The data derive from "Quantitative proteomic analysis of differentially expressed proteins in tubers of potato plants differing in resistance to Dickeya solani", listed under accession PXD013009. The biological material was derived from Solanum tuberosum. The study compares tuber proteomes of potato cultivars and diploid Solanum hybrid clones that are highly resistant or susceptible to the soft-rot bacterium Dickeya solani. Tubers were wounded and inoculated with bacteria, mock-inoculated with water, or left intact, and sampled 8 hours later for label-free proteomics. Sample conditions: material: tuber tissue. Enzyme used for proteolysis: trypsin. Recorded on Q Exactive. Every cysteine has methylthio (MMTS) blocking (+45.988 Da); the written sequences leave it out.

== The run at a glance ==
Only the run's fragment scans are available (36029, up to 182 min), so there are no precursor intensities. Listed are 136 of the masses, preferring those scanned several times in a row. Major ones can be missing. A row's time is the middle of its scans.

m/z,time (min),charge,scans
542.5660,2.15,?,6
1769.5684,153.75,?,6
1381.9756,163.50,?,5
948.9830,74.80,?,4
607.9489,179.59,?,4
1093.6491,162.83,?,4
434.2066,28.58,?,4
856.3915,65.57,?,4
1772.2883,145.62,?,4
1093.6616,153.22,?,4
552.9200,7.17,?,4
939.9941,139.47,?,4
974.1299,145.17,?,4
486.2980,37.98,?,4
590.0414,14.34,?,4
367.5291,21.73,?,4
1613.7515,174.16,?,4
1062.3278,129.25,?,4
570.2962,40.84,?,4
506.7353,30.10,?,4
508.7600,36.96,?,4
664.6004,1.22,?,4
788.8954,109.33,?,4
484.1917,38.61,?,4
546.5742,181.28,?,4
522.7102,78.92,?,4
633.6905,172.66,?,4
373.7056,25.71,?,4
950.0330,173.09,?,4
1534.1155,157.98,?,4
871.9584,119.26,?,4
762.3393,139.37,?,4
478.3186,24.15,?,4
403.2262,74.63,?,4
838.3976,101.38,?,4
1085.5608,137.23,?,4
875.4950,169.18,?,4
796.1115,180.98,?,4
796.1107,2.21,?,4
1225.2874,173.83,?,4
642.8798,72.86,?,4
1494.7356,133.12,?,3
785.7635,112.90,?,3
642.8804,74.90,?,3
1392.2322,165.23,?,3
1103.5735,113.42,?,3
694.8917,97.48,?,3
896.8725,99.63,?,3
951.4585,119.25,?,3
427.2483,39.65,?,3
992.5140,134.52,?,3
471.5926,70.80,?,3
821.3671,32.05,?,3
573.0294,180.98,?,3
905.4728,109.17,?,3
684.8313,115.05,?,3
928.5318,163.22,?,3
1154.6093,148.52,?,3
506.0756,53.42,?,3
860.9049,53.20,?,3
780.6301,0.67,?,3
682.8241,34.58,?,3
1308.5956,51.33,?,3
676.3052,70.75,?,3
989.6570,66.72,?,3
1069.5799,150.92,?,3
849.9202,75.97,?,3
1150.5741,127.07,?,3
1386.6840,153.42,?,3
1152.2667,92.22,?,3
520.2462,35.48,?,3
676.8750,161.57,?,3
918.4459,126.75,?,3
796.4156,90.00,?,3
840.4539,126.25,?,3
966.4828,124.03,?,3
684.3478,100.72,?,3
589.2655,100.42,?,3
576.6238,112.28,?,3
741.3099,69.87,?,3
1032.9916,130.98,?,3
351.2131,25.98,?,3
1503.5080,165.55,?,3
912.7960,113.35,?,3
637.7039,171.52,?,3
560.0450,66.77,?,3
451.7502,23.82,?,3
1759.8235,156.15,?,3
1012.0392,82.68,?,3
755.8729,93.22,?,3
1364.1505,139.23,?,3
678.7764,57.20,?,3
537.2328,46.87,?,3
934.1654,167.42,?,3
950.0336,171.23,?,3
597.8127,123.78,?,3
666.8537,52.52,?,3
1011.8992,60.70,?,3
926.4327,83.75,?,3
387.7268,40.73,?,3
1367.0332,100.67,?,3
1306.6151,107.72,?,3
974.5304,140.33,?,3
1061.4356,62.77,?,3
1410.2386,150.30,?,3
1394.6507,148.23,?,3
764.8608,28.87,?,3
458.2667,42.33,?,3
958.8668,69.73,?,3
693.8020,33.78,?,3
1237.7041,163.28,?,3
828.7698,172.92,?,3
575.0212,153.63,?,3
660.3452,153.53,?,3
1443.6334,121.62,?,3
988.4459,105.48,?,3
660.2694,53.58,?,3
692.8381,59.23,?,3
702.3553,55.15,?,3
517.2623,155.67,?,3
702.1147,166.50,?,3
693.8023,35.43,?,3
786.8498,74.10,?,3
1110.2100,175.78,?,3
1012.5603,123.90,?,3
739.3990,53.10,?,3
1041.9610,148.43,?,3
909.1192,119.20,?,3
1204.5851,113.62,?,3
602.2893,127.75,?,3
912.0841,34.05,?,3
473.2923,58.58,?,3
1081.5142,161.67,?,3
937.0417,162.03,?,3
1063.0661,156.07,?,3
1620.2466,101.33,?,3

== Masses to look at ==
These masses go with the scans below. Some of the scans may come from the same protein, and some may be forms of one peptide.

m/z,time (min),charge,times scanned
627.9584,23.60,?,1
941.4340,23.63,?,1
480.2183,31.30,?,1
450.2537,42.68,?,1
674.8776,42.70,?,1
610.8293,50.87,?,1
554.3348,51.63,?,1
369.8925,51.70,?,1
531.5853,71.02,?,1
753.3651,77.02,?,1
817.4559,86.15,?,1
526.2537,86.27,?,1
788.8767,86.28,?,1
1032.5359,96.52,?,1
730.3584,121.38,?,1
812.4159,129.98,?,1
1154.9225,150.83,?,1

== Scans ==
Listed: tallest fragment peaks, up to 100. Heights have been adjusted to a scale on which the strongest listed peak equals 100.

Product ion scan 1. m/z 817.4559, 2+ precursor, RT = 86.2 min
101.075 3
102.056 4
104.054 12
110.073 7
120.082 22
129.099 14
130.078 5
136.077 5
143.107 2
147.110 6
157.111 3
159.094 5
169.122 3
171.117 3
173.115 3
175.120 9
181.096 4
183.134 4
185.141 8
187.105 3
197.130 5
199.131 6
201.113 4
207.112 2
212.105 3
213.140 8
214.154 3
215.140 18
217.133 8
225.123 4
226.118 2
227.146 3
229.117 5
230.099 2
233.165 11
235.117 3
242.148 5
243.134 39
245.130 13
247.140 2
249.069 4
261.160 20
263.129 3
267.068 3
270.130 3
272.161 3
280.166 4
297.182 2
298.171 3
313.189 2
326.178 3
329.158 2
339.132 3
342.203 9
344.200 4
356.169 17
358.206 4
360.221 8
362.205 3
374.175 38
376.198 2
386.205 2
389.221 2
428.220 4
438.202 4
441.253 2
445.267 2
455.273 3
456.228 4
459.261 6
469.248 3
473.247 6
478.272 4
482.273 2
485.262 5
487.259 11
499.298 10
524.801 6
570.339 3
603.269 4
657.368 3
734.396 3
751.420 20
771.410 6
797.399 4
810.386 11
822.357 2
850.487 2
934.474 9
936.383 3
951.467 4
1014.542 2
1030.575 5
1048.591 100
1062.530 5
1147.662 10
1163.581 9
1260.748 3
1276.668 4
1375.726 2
Fragment annotation:
m/z 175.120: y1
m/z 751.420: y7
m/z 850.487: y8
m/z 1048.591: y10
m/z 524.801: y10^2+
m/z 1147.662: y11
m/z 1260.748: y12
m/z 243.134: b2
m/z 374.175: b3
m/z 487.259: b4
m/z 499.298: y5-H2O
m/z 734.396: y7-NH3
m/z 1030.575: y10-H2O
m/z 225.123: b2-H2O
m/z 356.169: b3-H2O
m/z 469.248: b4-H2O
m/z 102.056: a1
m/z 215.140: a2
m/z 459.261: a4
m/z 197.130: VP internal
m/z 235.117: PH internal
m/z 272.161: ASL internal
m/z 344.200: MLV internal
m/z 441.253: MLVP internal
m/z 104.054: immonium M
m/z 110.073: immonium H
Rank 1: ELMLVPTVPHASLAR (almost certain)
Likely interfering peptide: IFVLTQYNSAPLNR [z=2] - b2 261.160, y5 570.339, y6 657.368, y7 771.410, y8 934.474, y9 1062.530, y10 1163.581, y11 1276.668, y12 1375.726

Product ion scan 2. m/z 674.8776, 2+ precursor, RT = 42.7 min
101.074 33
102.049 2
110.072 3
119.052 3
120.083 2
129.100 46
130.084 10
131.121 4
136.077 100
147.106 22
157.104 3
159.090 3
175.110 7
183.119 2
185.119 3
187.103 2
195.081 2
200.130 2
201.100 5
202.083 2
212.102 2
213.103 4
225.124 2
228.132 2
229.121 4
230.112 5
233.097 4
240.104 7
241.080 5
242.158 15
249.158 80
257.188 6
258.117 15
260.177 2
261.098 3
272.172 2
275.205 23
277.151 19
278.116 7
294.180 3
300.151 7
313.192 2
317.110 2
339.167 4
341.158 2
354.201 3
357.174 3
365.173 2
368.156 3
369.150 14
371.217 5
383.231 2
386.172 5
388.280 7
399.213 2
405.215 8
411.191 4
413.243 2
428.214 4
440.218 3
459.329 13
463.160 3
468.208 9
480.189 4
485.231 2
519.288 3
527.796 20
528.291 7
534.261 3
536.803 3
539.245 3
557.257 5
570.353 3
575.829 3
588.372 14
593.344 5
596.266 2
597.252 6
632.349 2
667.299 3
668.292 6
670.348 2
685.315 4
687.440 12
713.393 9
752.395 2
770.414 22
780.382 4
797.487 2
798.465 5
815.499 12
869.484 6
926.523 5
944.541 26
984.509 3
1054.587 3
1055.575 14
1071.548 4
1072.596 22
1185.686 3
Fragment annotation:
m/z 275.205: y2
m/z 459.329: y4
m/z 588.372: y5
m/z 687.440: y6
m/z 815.499: y7
m/z 944.541: y8
m/z 1072.596: y9
m/z 536.803: y9^2+
m/z 1185.686: y10
m/z 593.344: y10^2+
m/z 277.151: b2
m/z 405.215: b3
m/z 534.261: b4
m/z 129.100: y1-H2O
m/z 130.084: y1-NH3
m/z 570.353: y5-H2O
m/z 797.487: y7-H2O
m/z 798.465: y7-NH3
m/z 926.523: y8-H2O
m/z 1054.587: y9-H2O
m/z 1055.575: y9-NH3
m/z 527.796: y9-H2O^2+
m/z 528.291: y9-NH3^2+
m/z 249.158: a2
m/z 228.132: QV internal
m/z 339.167: EQV-H2O internal
m/z 357.174: EQV internal
m/z 428.214: QVEA internal
m/z 136.077: immonium Y
Rank 1: YLQEQVEAIKK (almost certain)
Likely interfering peptide: YNSDVGPSGTPVR [z=2] - y7 713.393, y8 770.414, y9 869.484, y10 984.509, y11 1071.548

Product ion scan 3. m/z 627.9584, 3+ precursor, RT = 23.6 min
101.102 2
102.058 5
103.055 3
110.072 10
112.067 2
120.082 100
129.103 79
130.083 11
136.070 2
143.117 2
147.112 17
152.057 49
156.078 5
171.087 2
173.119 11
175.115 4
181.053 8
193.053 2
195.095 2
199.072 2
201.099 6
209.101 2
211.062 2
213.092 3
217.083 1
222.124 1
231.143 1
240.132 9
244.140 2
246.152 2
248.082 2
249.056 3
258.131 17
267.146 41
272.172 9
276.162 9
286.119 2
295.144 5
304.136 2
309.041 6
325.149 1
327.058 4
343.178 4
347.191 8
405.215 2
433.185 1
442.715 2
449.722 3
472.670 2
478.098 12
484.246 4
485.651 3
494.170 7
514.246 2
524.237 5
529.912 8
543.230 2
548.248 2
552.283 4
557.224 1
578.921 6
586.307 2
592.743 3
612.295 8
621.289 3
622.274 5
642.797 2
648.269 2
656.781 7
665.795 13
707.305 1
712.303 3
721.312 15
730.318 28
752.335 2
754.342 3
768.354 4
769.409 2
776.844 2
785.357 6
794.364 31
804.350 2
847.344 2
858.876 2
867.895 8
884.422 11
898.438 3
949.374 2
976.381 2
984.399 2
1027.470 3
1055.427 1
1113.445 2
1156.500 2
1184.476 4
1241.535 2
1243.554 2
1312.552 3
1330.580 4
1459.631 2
Fragment annotation:
m/z 147.112: y1
m/z 347.191: y3
m/z 484.246: y4
m/z 769.409: y6
m/z 898.438: y7
m/z 449.722: y7^2+
m/z 1027.470: y8
m/z 514.246: y8^2+
m/z 1156.500: y9
m/z 1243.554: y10
m/z 622.274: y10^2+
m/z 1330.580: y11
m/z 665.795: y11^2+
m/z 1459.631: y12
m/z 730.318: y12^2+
m/z 794.364: y13^2+
m/z 529.912: y13^3+
m/z 867.895: y14^2+
m/z 295.144: b2
m/z 552.283: b4
m/z 768.354: b12^2+
m/z 129.103: y1-H2O
m/z 1312.552: y11-H2O
m/z 656.781: y11-H2O^2+
m/z 721.312: y12-H2O^2+
m/z 785.357: y13-H2O^2+
m/z 267.146: a2
m/z 199.072: ES-H2O internal
m/z 209.101: HA internal
m/z 217.083: ES internal
m/z 405.215: FKE internal
m/z 110.072: immonium H
m/z 120.082: immonium F
Rank 1: FFKESSEEEREHAEK (almost certain)

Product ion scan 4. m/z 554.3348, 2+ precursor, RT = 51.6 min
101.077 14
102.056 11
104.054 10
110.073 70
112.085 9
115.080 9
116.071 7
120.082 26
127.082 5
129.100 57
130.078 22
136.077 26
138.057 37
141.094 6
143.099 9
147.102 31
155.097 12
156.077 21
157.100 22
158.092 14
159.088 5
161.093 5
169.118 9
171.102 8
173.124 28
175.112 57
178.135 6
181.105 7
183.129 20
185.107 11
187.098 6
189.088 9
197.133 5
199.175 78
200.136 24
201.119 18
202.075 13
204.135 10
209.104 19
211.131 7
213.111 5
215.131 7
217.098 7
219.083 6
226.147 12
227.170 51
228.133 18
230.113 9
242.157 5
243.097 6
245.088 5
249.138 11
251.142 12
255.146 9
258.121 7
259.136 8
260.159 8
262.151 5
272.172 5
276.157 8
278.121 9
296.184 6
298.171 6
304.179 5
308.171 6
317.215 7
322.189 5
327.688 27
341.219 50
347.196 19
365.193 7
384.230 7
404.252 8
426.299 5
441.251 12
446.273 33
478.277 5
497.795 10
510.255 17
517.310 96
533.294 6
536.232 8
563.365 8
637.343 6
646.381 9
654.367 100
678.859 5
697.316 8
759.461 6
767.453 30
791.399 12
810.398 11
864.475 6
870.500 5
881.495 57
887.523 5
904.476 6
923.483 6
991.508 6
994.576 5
Fragment annotation:
m/z 446.273: y4
m/z 517.310: y5
m/z 654.367: y6
m/z 327.688: y6^2+
m/z 767.453: y7
m/z 384.230: y7^2+
m/z 881.495: y8
m/z 441.251: y8^2+
m/z 994.576: y9
m/z 497.795: y9^2+
m/z 341.219: b3
m/z 296.184: b5^2+
m/z 158.092: y1-NH3
m/z 637.343: y6-NH3
m/z 864.475: y8-NH3
m/z 308.171: HAV internal
m/z 322.189: LHA internal
m/z 365.193: NLH internal
m/z 478.277: LNLH internal
m/z 110.073: immonium H
Rank 1: LLNLHAVATR (almost certain)
Likely interfering peptide: AM(ox)QLLESGLK [z=2] - y4 404.252, y5 533.294, y6 646.381, y7 759.461, y8 887.523

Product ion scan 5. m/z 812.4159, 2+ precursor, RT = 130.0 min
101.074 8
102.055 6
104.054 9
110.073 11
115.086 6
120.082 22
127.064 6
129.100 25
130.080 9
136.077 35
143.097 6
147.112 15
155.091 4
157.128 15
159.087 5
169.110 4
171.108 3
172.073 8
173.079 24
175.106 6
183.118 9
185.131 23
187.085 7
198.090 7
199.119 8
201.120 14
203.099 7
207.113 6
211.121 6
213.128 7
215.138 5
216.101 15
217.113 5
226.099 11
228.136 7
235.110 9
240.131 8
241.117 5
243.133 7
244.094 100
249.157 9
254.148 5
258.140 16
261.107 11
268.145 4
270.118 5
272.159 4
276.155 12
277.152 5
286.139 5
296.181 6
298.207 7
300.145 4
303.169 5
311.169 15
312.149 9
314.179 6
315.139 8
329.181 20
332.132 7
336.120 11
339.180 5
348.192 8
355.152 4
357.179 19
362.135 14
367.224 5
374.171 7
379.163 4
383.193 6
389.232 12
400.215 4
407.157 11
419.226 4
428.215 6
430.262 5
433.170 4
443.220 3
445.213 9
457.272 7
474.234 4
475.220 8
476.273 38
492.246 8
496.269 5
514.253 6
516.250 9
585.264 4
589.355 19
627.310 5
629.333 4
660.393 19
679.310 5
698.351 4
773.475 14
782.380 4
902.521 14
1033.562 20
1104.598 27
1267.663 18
Fragment annotation:
m/z 147.112: y1
m/z 276.155: y2
m/z 476.273: y4
m/z 589.355: y5
m/z 660.393: y6
m/z 773.475: y7
m/z 902.521: y8
m/z 1033.562: y9
m/z 1104.598: y10
m/z 1267.663: y11
m/z 244.094: b3
m/z 357.179: b4
m/z 216.101: a3
m/z 329.181: a4
m/z 254.148: ALS-H2O internal
m/z 272.159: ALS internal
m/z 348.192: ALY internal
m/z 419.226: ALYA internal
m/z 445.213: AMEL internal
m/z 102.055: immonium E
m/z 104.054: immonium M
m/z 136.077: immonium Y
Rank 1: GDALYAMELALSLEK (almost certain)

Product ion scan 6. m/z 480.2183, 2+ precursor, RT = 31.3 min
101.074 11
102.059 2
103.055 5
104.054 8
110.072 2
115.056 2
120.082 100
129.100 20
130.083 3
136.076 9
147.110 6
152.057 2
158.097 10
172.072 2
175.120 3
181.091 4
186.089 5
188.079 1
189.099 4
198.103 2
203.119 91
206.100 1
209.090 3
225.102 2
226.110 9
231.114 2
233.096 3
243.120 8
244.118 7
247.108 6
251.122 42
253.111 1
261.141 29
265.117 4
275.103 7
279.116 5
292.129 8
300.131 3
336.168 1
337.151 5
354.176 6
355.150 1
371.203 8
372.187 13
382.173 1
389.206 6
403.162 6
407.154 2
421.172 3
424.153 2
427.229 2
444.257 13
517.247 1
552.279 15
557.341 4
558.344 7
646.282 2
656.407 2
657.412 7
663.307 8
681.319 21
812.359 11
Fragment annotation:
m/z 147.110: y1
m/z 552.279: y4
m/z 681.319: y5
m/z 812.359: y6
m/z 279.116: b2
m/z 371.203: y3-H2O
m/z 372.187: y3-NH3
m/z 663.307: y5-H2O
m/z 251.122: a2
m/z 292.129: YQ internal
m/z 403.162: EYQ-H2O internal
m/z 421.172: EYQ internal
m/z 424.153: MEY internal
m/z 104.054: immonium M
m/z 120.082: immonium F
m/z 136.076: immonium Y
Rank 1: FMEYQNK (highly likely)

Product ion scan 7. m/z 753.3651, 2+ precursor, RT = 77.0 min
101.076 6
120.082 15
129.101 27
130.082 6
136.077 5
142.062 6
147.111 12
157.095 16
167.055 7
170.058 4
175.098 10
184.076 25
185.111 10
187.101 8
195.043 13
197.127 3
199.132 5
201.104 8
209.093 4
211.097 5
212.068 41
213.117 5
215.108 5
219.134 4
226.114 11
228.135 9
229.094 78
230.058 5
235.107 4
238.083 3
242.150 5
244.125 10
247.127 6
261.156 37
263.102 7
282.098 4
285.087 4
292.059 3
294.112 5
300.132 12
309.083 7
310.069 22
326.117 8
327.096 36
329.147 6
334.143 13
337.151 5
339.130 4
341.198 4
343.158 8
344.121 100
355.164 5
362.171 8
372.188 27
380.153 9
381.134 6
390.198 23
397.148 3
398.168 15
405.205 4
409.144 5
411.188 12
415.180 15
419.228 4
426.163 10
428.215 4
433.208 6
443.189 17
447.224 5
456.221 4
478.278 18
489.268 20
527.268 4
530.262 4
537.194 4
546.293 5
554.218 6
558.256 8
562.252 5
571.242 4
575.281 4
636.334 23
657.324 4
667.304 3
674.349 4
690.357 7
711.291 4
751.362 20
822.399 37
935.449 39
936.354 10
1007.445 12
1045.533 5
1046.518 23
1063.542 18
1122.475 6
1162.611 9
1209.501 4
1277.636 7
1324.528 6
Fragment annotation:
m/z 147.111: y1
m/z 261.156: y2
m/z 390.198: y3
m/z 489.268: y4
m/z 636.334: y5
m/z 751.362: y6
m/z 822.399: y7
m/z 1063.542: y9
m/z 1162.611: y10
m/z 1277.636: y11
m/z 229.094: b2
m/z 344.121: b3
m/z 443.189: b4
m/z 571.242: b5
m/z 129.101: y1-H2O
m/z 372.188: y3-H2O
m/z 1045.533: y9-H2O
m/z 1046.518: y9-NH3
m/z 212.068: b2-NH3
m/z 327.096: b3-NH3
m/z 426.163: b4-NH3
m/z 554.218: b5-NH3
m/z 667.304: b6-NH3
m/z 228.135: VQ internal
m/z 235.107: DF-CO internal
m/z 242.150: QL internal
m/z 263.102: DF internal
m/z 329.147: NDV internal
m/z 343.158: DVQ internal
m/z 362.171: DFV internal
m/z 428.215: QLAD internal
m/z 433.208: ADFV internal
m/z 447.224: LADF internal
m/z 120.082: immonium F
Rank 1: NNDVQLADFVENK (almost certain)

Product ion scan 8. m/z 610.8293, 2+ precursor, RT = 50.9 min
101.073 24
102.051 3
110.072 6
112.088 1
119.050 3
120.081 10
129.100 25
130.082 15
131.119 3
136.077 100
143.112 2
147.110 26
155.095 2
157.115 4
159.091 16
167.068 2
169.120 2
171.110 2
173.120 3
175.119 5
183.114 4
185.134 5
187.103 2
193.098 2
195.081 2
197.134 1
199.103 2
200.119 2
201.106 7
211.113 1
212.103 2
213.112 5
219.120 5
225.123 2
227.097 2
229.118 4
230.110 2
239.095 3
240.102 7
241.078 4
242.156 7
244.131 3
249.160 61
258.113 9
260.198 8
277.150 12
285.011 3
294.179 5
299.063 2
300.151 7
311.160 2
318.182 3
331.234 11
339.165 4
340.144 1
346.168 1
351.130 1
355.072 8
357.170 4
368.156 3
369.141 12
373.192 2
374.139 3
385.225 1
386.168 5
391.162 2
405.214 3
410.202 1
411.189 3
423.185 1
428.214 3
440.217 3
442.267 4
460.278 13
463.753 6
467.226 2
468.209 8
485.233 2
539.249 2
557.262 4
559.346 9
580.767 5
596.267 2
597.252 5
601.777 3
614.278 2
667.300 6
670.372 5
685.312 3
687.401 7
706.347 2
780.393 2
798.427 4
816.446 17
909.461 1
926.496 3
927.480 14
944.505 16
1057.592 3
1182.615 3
Relative to scan 2, this peptide measures about 128.10 Da lighter. The peaks in common include scan 2's b3. Moved by the same mass: scan 2's y4 to 331.234 (y3 here), y5 to 460.278 (y4 here), y6 to 559.346 (y5 here), y7 to 687.401 (y6 here), y8 to 816.446 (y7 here).
Fragment annotation:
m/z 260.198: y2
m/z 331.234: y3
m/z 460.278: y4
m/z 559.346: y5
m/z 687.401: y6
m/z 816.446: y7
m/z 944.505: y8
m/z 1057.592: y9
m/z 405.214: b3
m/z 442.267: y4-H2O
m/z 670.372: y6-NH3
m/z 926.496: y8-H2O
m/z 927.480: y8-NH3
m/z 463.753: y8-H2O^2+
m/z 249.160: a2
m/z 229.118: VE internal
m/z 368.156: QEQ-H2O internal
m/z 386.168: QEQ internal
m/z 428.214: QVEA internal
m/z 485.233: QEQV internal
m/z 136.077: immonium Y
Rank 1: YLQEQVEAIK (almost certain)

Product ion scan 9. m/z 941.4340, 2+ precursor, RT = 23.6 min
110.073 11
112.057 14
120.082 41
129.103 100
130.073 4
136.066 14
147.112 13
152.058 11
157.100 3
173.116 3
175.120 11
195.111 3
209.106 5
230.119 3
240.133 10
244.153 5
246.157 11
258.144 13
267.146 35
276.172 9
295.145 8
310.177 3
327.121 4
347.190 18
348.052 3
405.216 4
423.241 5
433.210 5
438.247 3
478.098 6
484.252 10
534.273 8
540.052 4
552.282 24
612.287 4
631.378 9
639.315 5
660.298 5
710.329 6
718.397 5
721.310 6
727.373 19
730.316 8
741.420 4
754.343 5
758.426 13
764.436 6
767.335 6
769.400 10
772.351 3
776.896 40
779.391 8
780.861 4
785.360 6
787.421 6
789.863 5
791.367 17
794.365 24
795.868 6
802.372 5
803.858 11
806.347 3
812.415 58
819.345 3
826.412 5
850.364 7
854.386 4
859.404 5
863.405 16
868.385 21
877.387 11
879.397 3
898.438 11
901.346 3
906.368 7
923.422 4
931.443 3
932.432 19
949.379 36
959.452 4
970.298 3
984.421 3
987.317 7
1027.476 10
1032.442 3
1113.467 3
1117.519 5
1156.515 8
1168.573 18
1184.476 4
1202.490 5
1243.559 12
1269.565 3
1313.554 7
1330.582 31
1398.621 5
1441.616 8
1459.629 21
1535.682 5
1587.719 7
Same neutral mass as scan 3, in a different charge state and at about the same time. The peaks in common include scan 3's y7, y8, y9, y10, y11, y12, y12^2+ and y13^2+.
Fragment annotation:
m/z 147.112: y1
m/z 347.190: y3
m/z 484.252: y4
m/z 769.400: y6
m/z 898.438: y7
m/z 1027.476: y8
m/z 1156.515: y9
m/z 1243.559: y10
m/z 1330.582: y11
m/z 1459.629: y12
m/z 730.316: y12^2+
m/z 1587.719: y13
m/z 794.365: y13^2+
m/z 295.145: b2
m/z 423.241: b3
m/z 552.282: b4
m/z 639.315: b5
m/z 984.421: b8
m/z 1113.467: b9
m/z 1269.565: b10
m/z 1398.621: b11
m/z 1535.682: b12
m/z 803.858: b13^2+
m/z 868.385: b14^2+
m/z 129.103: y1-H2O
m/z 258.144: y2-H2O
m/z 1313.554: y11-NH3
m/z 1441.616: y12-H2O
m/z 721.310: y12-H2O^2+
m/z 785.360: y13-H2O^2+
m/z 534.273: b4-H2O
m/z 267.146: a2
m/z 932.432: prec-H2O^2+
m/z 276.172: FK internal
m/z 405.216: FKE internal
m/z 110.073: immonium H
m/z 120.082: immonium F
Rank 1: FFKESSEEEREHAEK (almost certain)

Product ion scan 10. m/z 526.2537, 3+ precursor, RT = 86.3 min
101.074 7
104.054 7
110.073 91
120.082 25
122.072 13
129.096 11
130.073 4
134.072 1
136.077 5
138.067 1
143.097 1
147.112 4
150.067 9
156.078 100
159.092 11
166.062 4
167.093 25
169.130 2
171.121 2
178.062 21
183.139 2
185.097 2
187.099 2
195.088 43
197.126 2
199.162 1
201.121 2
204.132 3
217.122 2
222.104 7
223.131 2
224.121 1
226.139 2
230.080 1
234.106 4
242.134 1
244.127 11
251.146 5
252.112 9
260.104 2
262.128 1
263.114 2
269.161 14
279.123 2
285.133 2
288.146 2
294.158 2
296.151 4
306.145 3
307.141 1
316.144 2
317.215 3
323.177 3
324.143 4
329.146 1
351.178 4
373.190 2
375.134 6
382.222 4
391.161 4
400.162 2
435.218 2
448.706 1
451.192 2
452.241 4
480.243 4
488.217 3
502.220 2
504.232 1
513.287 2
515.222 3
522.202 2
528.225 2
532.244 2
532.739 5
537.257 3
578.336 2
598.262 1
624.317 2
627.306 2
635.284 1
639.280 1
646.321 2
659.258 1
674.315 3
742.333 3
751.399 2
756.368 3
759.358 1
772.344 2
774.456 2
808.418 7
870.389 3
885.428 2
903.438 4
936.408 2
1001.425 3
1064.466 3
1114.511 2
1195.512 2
Fragment annotation:
m/z 156.078: y1
m/z 269.161: y2
m/z 513.287: y4
m/z 756.368: y6
m/z 903.438: y7
m/z 195.088: b2
m/z 252.112: b3
m/z 351.178: b4
m/z 537.257: b5
m/z 674.315: b6
m/z 936.408: b8
m/z 1064.466: b9
m/z 532.739: b9^2+
m/z 1195.512: b10
m/z 598.262: b10^2+
m/z 138.067: y1-H2O
m/z 624.317: y5-NH3
m/z 885.428: y7-H2O
m/z 167.093: a2
m/z 646.321: a6
m/z 260.104: QM internal
m/z 285.133: HF internal
m/z 294.158: HGV internal
m/z 296.151: WH-CO internal
m/z 324.143: WH internal
m/z 373.190: QML internal
m/z 375.134: DQM internal
m/z 391.161: FDQ internal
m/z 400.162: HFD internal
m/z 488.217: DQML internal
m/z 522.202: FDQM internal
m/z 104.054: immonium M
m/z 110.073: immonium H
m/z 120.082: immonium F
m/z 159.092: immonium W
Rank 1: GHGVWHFDQMLLH (almost certain)

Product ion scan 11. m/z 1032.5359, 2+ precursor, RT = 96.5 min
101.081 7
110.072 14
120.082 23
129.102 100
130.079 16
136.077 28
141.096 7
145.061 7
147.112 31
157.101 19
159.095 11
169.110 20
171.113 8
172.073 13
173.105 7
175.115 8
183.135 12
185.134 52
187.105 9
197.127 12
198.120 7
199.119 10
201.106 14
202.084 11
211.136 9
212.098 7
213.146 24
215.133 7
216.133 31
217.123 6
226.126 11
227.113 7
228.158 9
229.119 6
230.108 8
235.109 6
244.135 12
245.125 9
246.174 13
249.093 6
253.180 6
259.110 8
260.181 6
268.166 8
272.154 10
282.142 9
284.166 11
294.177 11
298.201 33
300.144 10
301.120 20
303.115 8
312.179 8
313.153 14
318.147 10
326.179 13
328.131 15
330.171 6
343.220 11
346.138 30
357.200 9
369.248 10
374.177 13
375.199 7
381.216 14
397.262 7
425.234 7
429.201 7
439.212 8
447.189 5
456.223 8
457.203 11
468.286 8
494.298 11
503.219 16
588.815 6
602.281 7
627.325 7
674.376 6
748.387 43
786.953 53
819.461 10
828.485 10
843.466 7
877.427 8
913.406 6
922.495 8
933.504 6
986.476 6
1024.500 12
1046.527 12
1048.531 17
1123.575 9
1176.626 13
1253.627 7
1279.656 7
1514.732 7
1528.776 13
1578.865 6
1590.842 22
Fragment annotation:
m/z 147.112: y1
m/z 748.387: y6
m/z 877.427: y7
m/z 1024.500: y8
m/z 1123.575: y9
m/z 1279.656: y11
m/z 1590.842: y14
m/z 145.061: b2
m/z 346.138: b4
m/z 129.102: y1-H2O
m/z 456.223: b5-H2O
m/z 457.203: b5-NH3
m/z 120.082: immonium F
Rank 1: GSNSKPLTGVVFEPFEEVK (almost certain)

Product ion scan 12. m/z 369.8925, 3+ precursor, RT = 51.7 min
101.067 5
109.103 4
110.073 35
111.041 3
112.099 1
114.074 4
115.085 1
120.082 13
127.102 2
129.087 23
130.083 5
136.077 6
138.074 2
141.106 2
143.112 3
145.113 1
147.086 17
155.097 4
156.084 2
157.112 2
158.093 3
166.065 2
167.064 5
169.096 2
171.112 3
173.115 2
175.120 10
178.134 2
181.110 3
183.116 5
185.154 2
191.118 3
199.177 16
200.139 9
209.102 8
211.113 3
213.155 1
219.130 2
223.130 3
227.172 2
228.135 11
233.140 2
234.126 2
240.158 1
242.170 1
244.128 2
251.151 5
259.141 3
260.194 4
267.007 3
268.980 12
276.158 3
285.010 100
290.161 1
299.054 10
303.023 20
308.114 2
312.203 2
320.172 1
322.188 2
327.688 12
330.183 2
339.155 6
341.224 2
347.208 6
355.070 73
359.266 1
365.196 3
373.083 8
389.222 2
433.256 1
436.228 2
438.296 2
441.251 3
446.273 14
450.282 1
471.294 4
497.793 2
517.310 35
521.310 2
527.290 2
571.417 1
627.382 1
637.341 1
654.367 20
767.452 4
Same neutral mass as scan 4, at another charge and at about the same time. Shared peaks include that scan's y4, y5, y6, y6^2+, y7, y8^2+ and y9^2+.
Fragment annotation:
m/z 175.120: y1
m/z 347.208: y3
m/z 446.273: y4
m/z 517.310: y5
m/z 654.367: y6
m/z 327.688: y6^2+
m/z 767.452: y7
m/z 441.251: y8^2+
m/z 497.793: y9^2+
m/z 227.172: b2
m/z 158.093: y1-NH3
m/z 259.141: y2-NH3
m/z 637.341: y6-NH3
m/z 199.177: a2
m/z 322.188: LHA internal
m/z 365.196: NLH internal
m/z 436.228: NLHA internal
m/z 110.073: immonium H
Rank 1: LLNLHAVATR (almost certain)

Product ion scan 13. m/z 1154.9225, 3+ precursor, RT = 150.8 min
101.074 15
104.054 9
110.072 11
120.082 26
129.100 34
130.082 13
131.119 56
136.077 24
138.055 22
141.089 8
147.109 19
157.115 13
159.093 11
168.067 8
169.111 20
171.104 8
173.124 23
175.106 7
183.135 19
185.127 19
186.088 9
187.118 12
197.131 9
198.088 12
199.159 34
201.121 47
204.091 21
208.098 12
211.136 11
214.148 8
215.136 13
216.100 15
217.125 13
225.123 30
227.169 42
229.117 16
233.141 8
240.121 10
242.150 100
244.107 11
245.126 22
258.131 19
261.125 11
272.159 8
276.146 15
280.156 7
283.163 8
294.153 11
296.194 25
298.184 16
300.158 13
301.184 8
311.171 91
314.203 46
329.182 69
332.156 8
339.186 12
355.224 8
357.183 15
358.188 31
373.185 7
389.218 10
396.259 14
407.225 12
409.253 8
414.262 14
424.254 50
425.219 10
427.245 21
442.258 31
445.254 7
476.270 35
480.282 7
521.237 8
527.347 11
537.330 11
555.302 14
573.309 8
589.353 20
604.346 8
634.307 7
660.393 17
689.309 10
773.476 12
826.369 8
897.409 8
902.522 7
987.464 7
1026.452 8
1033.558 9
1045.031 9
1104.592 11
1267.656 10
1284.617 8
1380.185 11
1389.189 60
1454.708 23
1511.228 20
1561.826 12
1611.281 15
Compared with scan 5, this peptide measures about 1838.93 Da heavier. Shared peaks include scan 5's y4, y5, y6, y7, y8, y9, y10 and y11.
Fragment annotation:
m/z 476.270: y4
m/z 589.353: y5
m/z 660.393: y6
m/z 773.476: y7
m/z 902.522: y8
m/z 1033.558: y9
m/z 1104.592: y10
m/z 1267.656: y11
m/z 1045.031: y19^2+
m/z 1389.189: y25^2+
m/z 1454.708: y26^2+
m/z 1511.228: y27^2+
m/z 242.150: b2
m/z 329.182: b3
m/z 442.258: b4
m/z 129.100: y1-H2O
m/z 1380.185: y25-H2O^2+
m/z 225.123: b2-NH3
m/z 311.171: b3-H2O
m/z 424.254: b4-H2O
m/z 537.330: b5-H2O
m/z 301.184: a3
m/z 272.159: ALS internal
m/z 689.309: PLSEFD internal
m/z 104.054: immonium M
m/z 110.072: immonium H
m/z 120.082: immonium F
m/z 136.077: immonium Y
Rank 1: LQSILMPLSEFDHAEKGDALYAMELALSLEK (highly likely)

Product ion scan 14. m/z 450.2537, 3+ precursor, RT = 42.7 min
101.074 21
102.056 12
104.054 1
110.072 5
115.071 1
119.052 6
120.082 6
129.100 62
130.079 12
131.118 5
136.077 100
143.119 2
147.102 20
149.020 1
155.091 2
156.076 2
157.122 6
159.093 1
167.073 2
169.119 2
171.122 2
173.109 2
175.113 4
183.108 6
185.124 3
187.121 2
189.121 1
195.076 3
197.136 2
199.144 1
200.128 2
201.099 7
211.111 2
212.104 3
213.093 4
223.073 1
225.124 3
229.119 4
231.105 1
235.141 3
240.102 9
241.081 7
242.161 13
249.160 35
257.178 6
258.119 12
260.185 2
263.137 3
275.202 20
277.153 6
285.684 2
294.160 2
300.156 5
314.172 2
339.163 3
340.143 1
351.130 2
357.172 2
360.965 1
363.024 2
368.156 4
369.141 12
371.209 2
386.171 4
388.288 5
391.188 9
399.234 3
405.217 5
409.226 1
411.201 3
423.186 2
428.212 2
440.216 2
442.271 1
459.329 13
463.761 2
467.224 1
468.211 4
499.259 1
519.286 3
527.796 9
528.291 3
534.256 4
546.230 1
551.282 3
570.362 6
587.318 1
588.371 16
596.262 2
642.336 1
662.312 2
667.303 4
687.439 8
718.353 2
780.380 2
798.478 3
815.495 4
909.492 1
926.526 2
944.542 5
The same neutral mass as scan 2, at another charge and at about the same time. Shared peaks include scan 2's b2, b3, b4, y4, y5, y6, y7 and y8.
Fragment annotation:
m/z 388.288: y3
m/z 459.329: y4
m/z 588.371: y5
m/z 687.439: y6
m/z 815.495: y7
m/z 944.542: y8
m/z 277.153: b2
m/z 405.217: b3
m/z 534.256: b4
m/z 662.312: b5
m/z 570.362: y5-H2O
m/z 285.684: y5-H2O^2+
m/z 798.478: y7-NH3
m/z 926.526: y8-H2O
m/z 463.761: y8-H2O^2+
m/z 527.796: y9-H2O^2+
m/z 528.291: y9-NH3^2+
m/z 249.160: a2
m/z 300.156: VEA internal
m/z 314.172: EAI internal
m/z 428.212: QVEA internal
m/z 102.056: immonium E
m/z 136.077: immonium Y
Rank 1: YLQEQVEAIKK (almost certain)

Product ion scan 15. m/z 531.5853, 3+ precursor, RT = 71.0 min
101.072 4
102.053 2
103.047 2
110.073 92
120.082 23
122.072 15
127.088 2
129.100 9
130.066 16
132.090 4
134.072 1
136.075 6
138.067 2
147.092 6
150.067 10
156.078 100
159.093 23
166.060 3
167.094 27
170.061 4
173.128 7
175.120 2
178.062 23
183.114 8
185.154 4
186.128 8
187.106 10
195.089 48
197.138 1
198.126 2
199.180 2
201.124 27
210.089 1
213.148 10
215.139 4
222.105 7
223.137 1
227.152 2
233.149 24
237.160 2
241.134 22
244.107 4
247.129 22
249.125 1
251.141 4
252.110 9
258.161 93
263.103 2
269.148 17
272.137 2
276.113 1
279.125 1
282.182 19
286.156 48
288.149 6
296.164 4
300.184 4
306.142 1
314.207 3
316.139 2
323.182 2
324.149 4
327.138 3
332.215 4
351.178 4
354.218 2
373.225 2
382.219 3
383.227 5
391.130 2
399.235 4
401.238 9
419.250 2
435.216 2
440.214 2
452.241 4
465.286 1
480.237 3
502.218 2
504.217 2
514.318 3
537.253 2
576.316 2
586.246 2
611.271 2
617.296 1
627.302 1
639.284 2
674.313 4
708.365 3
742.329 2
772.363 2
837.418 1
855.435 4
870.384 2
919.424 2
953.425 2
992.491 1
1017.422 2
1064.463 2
Relative to scan 10, this peptide measures about 15.99 Da heavier. Recurring here: scan 10's b2, b3, b4, b5, b6, b9 and y1. Moved by the same mass: scan 10's y6 to 772.363, y7 to 919.424.
Fragment annotation:
m/z 156.078: y1
m/z 772.363: y6
m/z 919.424: y7
m/z 195.089: b2
m/z 252.110: b3
m/z 351.178: b4
m/z 537.253: b5
m/z 674.313: b6
m/z 1064.463: b9
m/z 138.067: y1-H2O
m/z 708.365: y6-CH4SO
m/z 855.435: y7-CH4SO
m/z 992.491: y8-CH4SO
m/z 167.094: a2
m/z 323.182: a4
m/z 391.130: DQM(ox) internal
m/z 480.237: HGVW internal
m/z 101.072: immonium Q
m/z 110.073: immonium H
m/z 120.082: immonium F
m/z 159.093: immonium W
Rank 1: GHGVWHFDQM(ox)LLH (almost certain)

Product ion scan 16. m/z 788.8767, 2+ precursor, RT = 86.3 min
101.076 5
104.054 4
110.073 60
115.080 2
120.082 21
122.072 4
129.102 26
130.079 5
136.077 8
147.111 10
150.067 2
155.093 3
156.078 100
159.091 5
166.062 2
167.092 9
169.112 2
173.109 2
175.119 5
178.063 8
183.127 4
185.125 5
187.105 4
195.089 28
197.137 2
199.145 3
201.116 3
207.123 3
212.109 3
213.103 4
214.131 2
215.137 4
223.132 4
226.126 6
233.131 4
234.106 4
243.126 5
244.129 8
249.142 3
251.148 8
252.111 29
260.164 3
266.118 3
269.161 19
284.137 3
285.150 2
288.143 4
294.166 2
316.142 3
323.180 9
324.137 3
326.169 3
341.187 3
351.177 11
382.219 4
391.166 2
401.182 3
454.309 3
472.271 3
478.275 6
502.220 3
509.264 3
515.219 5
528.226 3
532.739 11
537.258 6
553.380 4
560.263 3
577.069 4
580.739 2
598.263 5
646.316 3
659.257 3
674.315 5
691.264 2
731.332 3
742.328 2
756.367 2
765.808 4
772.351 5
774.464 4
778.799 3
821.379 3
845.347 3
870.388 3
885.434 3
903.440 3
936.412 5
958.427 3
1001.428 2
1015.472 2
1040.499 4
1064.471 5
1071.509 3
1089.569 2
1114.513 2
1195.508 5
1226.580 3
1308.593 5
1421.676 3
The same neutral mass as scan 10, in a different charge state and at about the same time. Shared peaks include that scan's b9, b9^2+, b10, b10^2+, y1, y2, y6 and y7.
Fragment annotation:
m/z 156.078: y1
m/z 269.161: y2
m/z 756.367: y6
m/z 903.440: y7
m/z 1040.499: y8
m/z 1226.580: y9
m/z 195.089: b2
m/z 252.111: b3
m/z 351.177: b4
m/z 537.258: b5
m/z 674.315: b6
m/z 821.379: b7
m/z 936.412: b8
m/z 1064.471: b9
m/z 532.739: b9^2+
m/z 1195.508: b10
m/z 598.263: b10^2+
m/z 1308.593: b11
m/z 1421.676: b12
m/z 885.434: y7-H2O
m/z 167.092: a2
m/z 323.180: a4
m/z 509.264: a5
m/z 104.054: immonium M
m/z 110.073: immonium H
m/z 120.082: immonium F
m/z 159.091: immonium W
Rank 1: GHGVWHFDQMLLH (almost certain)

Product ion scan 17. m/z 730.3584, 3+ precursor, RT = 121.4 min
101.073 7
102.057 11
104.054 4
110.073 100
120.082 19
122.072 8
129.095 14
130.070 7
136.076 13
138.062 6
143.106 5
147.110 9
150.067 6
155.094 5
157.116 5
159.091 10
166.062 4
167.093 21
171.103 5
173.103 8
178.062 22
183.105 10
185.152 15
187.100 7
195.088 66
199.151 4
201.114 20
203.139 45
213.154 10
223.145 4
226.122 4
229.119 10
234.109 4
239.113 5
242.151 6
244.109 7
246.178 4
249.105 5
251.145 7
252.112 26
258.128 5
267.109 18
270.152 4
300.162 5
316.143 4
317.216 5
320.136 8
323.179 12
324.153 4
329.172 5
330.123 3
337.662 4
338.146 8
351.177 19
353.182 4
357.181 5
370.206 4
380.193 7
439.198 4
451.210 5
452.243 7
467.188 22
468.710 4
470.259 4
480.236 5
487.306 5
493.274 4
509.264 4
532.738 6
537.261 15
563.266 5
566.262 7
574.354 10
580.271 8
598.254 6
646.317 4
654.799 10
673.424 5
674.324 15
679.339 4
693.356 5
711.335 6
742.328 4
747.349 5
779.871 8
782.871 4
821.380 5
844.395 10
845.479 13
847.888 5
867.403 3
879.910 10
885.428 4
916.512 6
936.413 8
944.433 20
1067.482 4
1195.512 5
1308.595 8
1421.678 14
Relative to scan 10, this peptide measures about 612.31 Da heavier. Shared peaks include that scan's b3, b4, b5, b6, b8, b9^2+, b10 and b10^2+.
Fragment annotation:
m/z 203.139: y2
m/z 195.088: b2
m/z 252.112: b3
m/z 351.177: b4
m/z 537.261: b5
m/z 674.324: b6
m/z 337.662: b6^2+
m/z 821.380: b7
m/z 936.413: b8
m/z 468.710: b8^2+
m/z 532.738: b9^2+
m/z 1195.512: b10
m/z 598.254: b10^2+
m/z 1308.595: b11
m/z 654.799: b11^2+
m/z 1421.678: b12
m/z 711.335: b12^2+
m/z 779.871: b13^2+
m/z 844.395: b14^2+
m/z 879.910: b15^2+
m/z 944.433: b16^2+
m/z 167.093: a2
m/z 509.264: a5
m/z 646.317: a6
m/z 229.119: EV internal
m/z 239.113: HE-CO internal
m/z 267.109: HE internal
m/z 320.136: HEA-H2O internal
m/z 338.146: HEA internal
m/z 380.193: LHE internal
m/z 467.188: HEAE internal
m/z 480.236: HGVW internal
m/z 493.274: LLHE internal
m/z 102.057: immonium E
m/z 104.054: immonium M
m/z 110.073: immonium H
m/z 120.082: immonium F
m/z 159.091: immonium W
Rank 1: GHGVWHFDQMLLHEAEVLA (almost certain)

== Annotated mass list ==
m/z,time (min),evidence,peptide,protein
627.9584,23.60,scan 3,FFKESSEEEREHAEK,Ferritin (M1CL13)
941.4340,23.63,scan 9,FFKESSEEEREHAEK,Ferritin (M1CL13)
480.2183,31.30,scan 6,FMEYQNK,Ferritin (M1CL13)
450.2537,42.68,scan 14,YLQEQVEAIKK,Ferritin (M1CL13)
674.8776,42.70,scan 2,YLQEQVEAIKK,Ferritin (M1CL13)
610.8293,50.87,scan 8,YLQEQVEAIK,Ferritin (M1CL13)
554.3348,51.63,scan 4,LLNLHAVATR,Ferritin (M1CL13)
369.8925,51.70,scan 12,LLNLHAVATR,Ferritin (M1CL13)
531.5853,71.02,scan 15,GHGVWHFDQM(ox)LLH,Ferritin (M1CL13)
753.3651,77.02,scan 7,NNDVQLADFVENK,Ferritin (M1CL13)
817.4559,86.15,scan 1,ELMLVPTVPHASLAR,Ferritin (M1CL13)
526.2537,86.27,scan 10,GHGVWHFDQMLLH,Ferritin (M1CL13)
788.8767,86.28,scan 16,GHGVWHFDQMLLH,Ferritin (M1CL13)
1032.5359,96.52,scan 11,GSNSKPLTGVVFEPFEEVK,Ferritin (M1CL13)
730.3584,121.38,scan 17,GHGVWHFDQMLLHEAEVLA,Ferritin (M1CL13)
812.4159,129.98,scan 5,GDALYAMELALSLEK,Ferritin (M1CL13)
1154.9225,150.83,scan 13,LQSILMPLSEFDHAEKGDALYAMELALSLEK,Ferritin (M1CL13)

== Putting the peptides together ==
- Scans 1, 2, 3, 4, 5, 6, 7, 8, 9, 10, 11, 12, 13, 14, 15, 16 and 17: 12 peptides of Ferritin (M1CL13). These scans cover residues 50-68, 70-84, 129-150, 157-187, 193-226 and 240-258 of its 258 residues.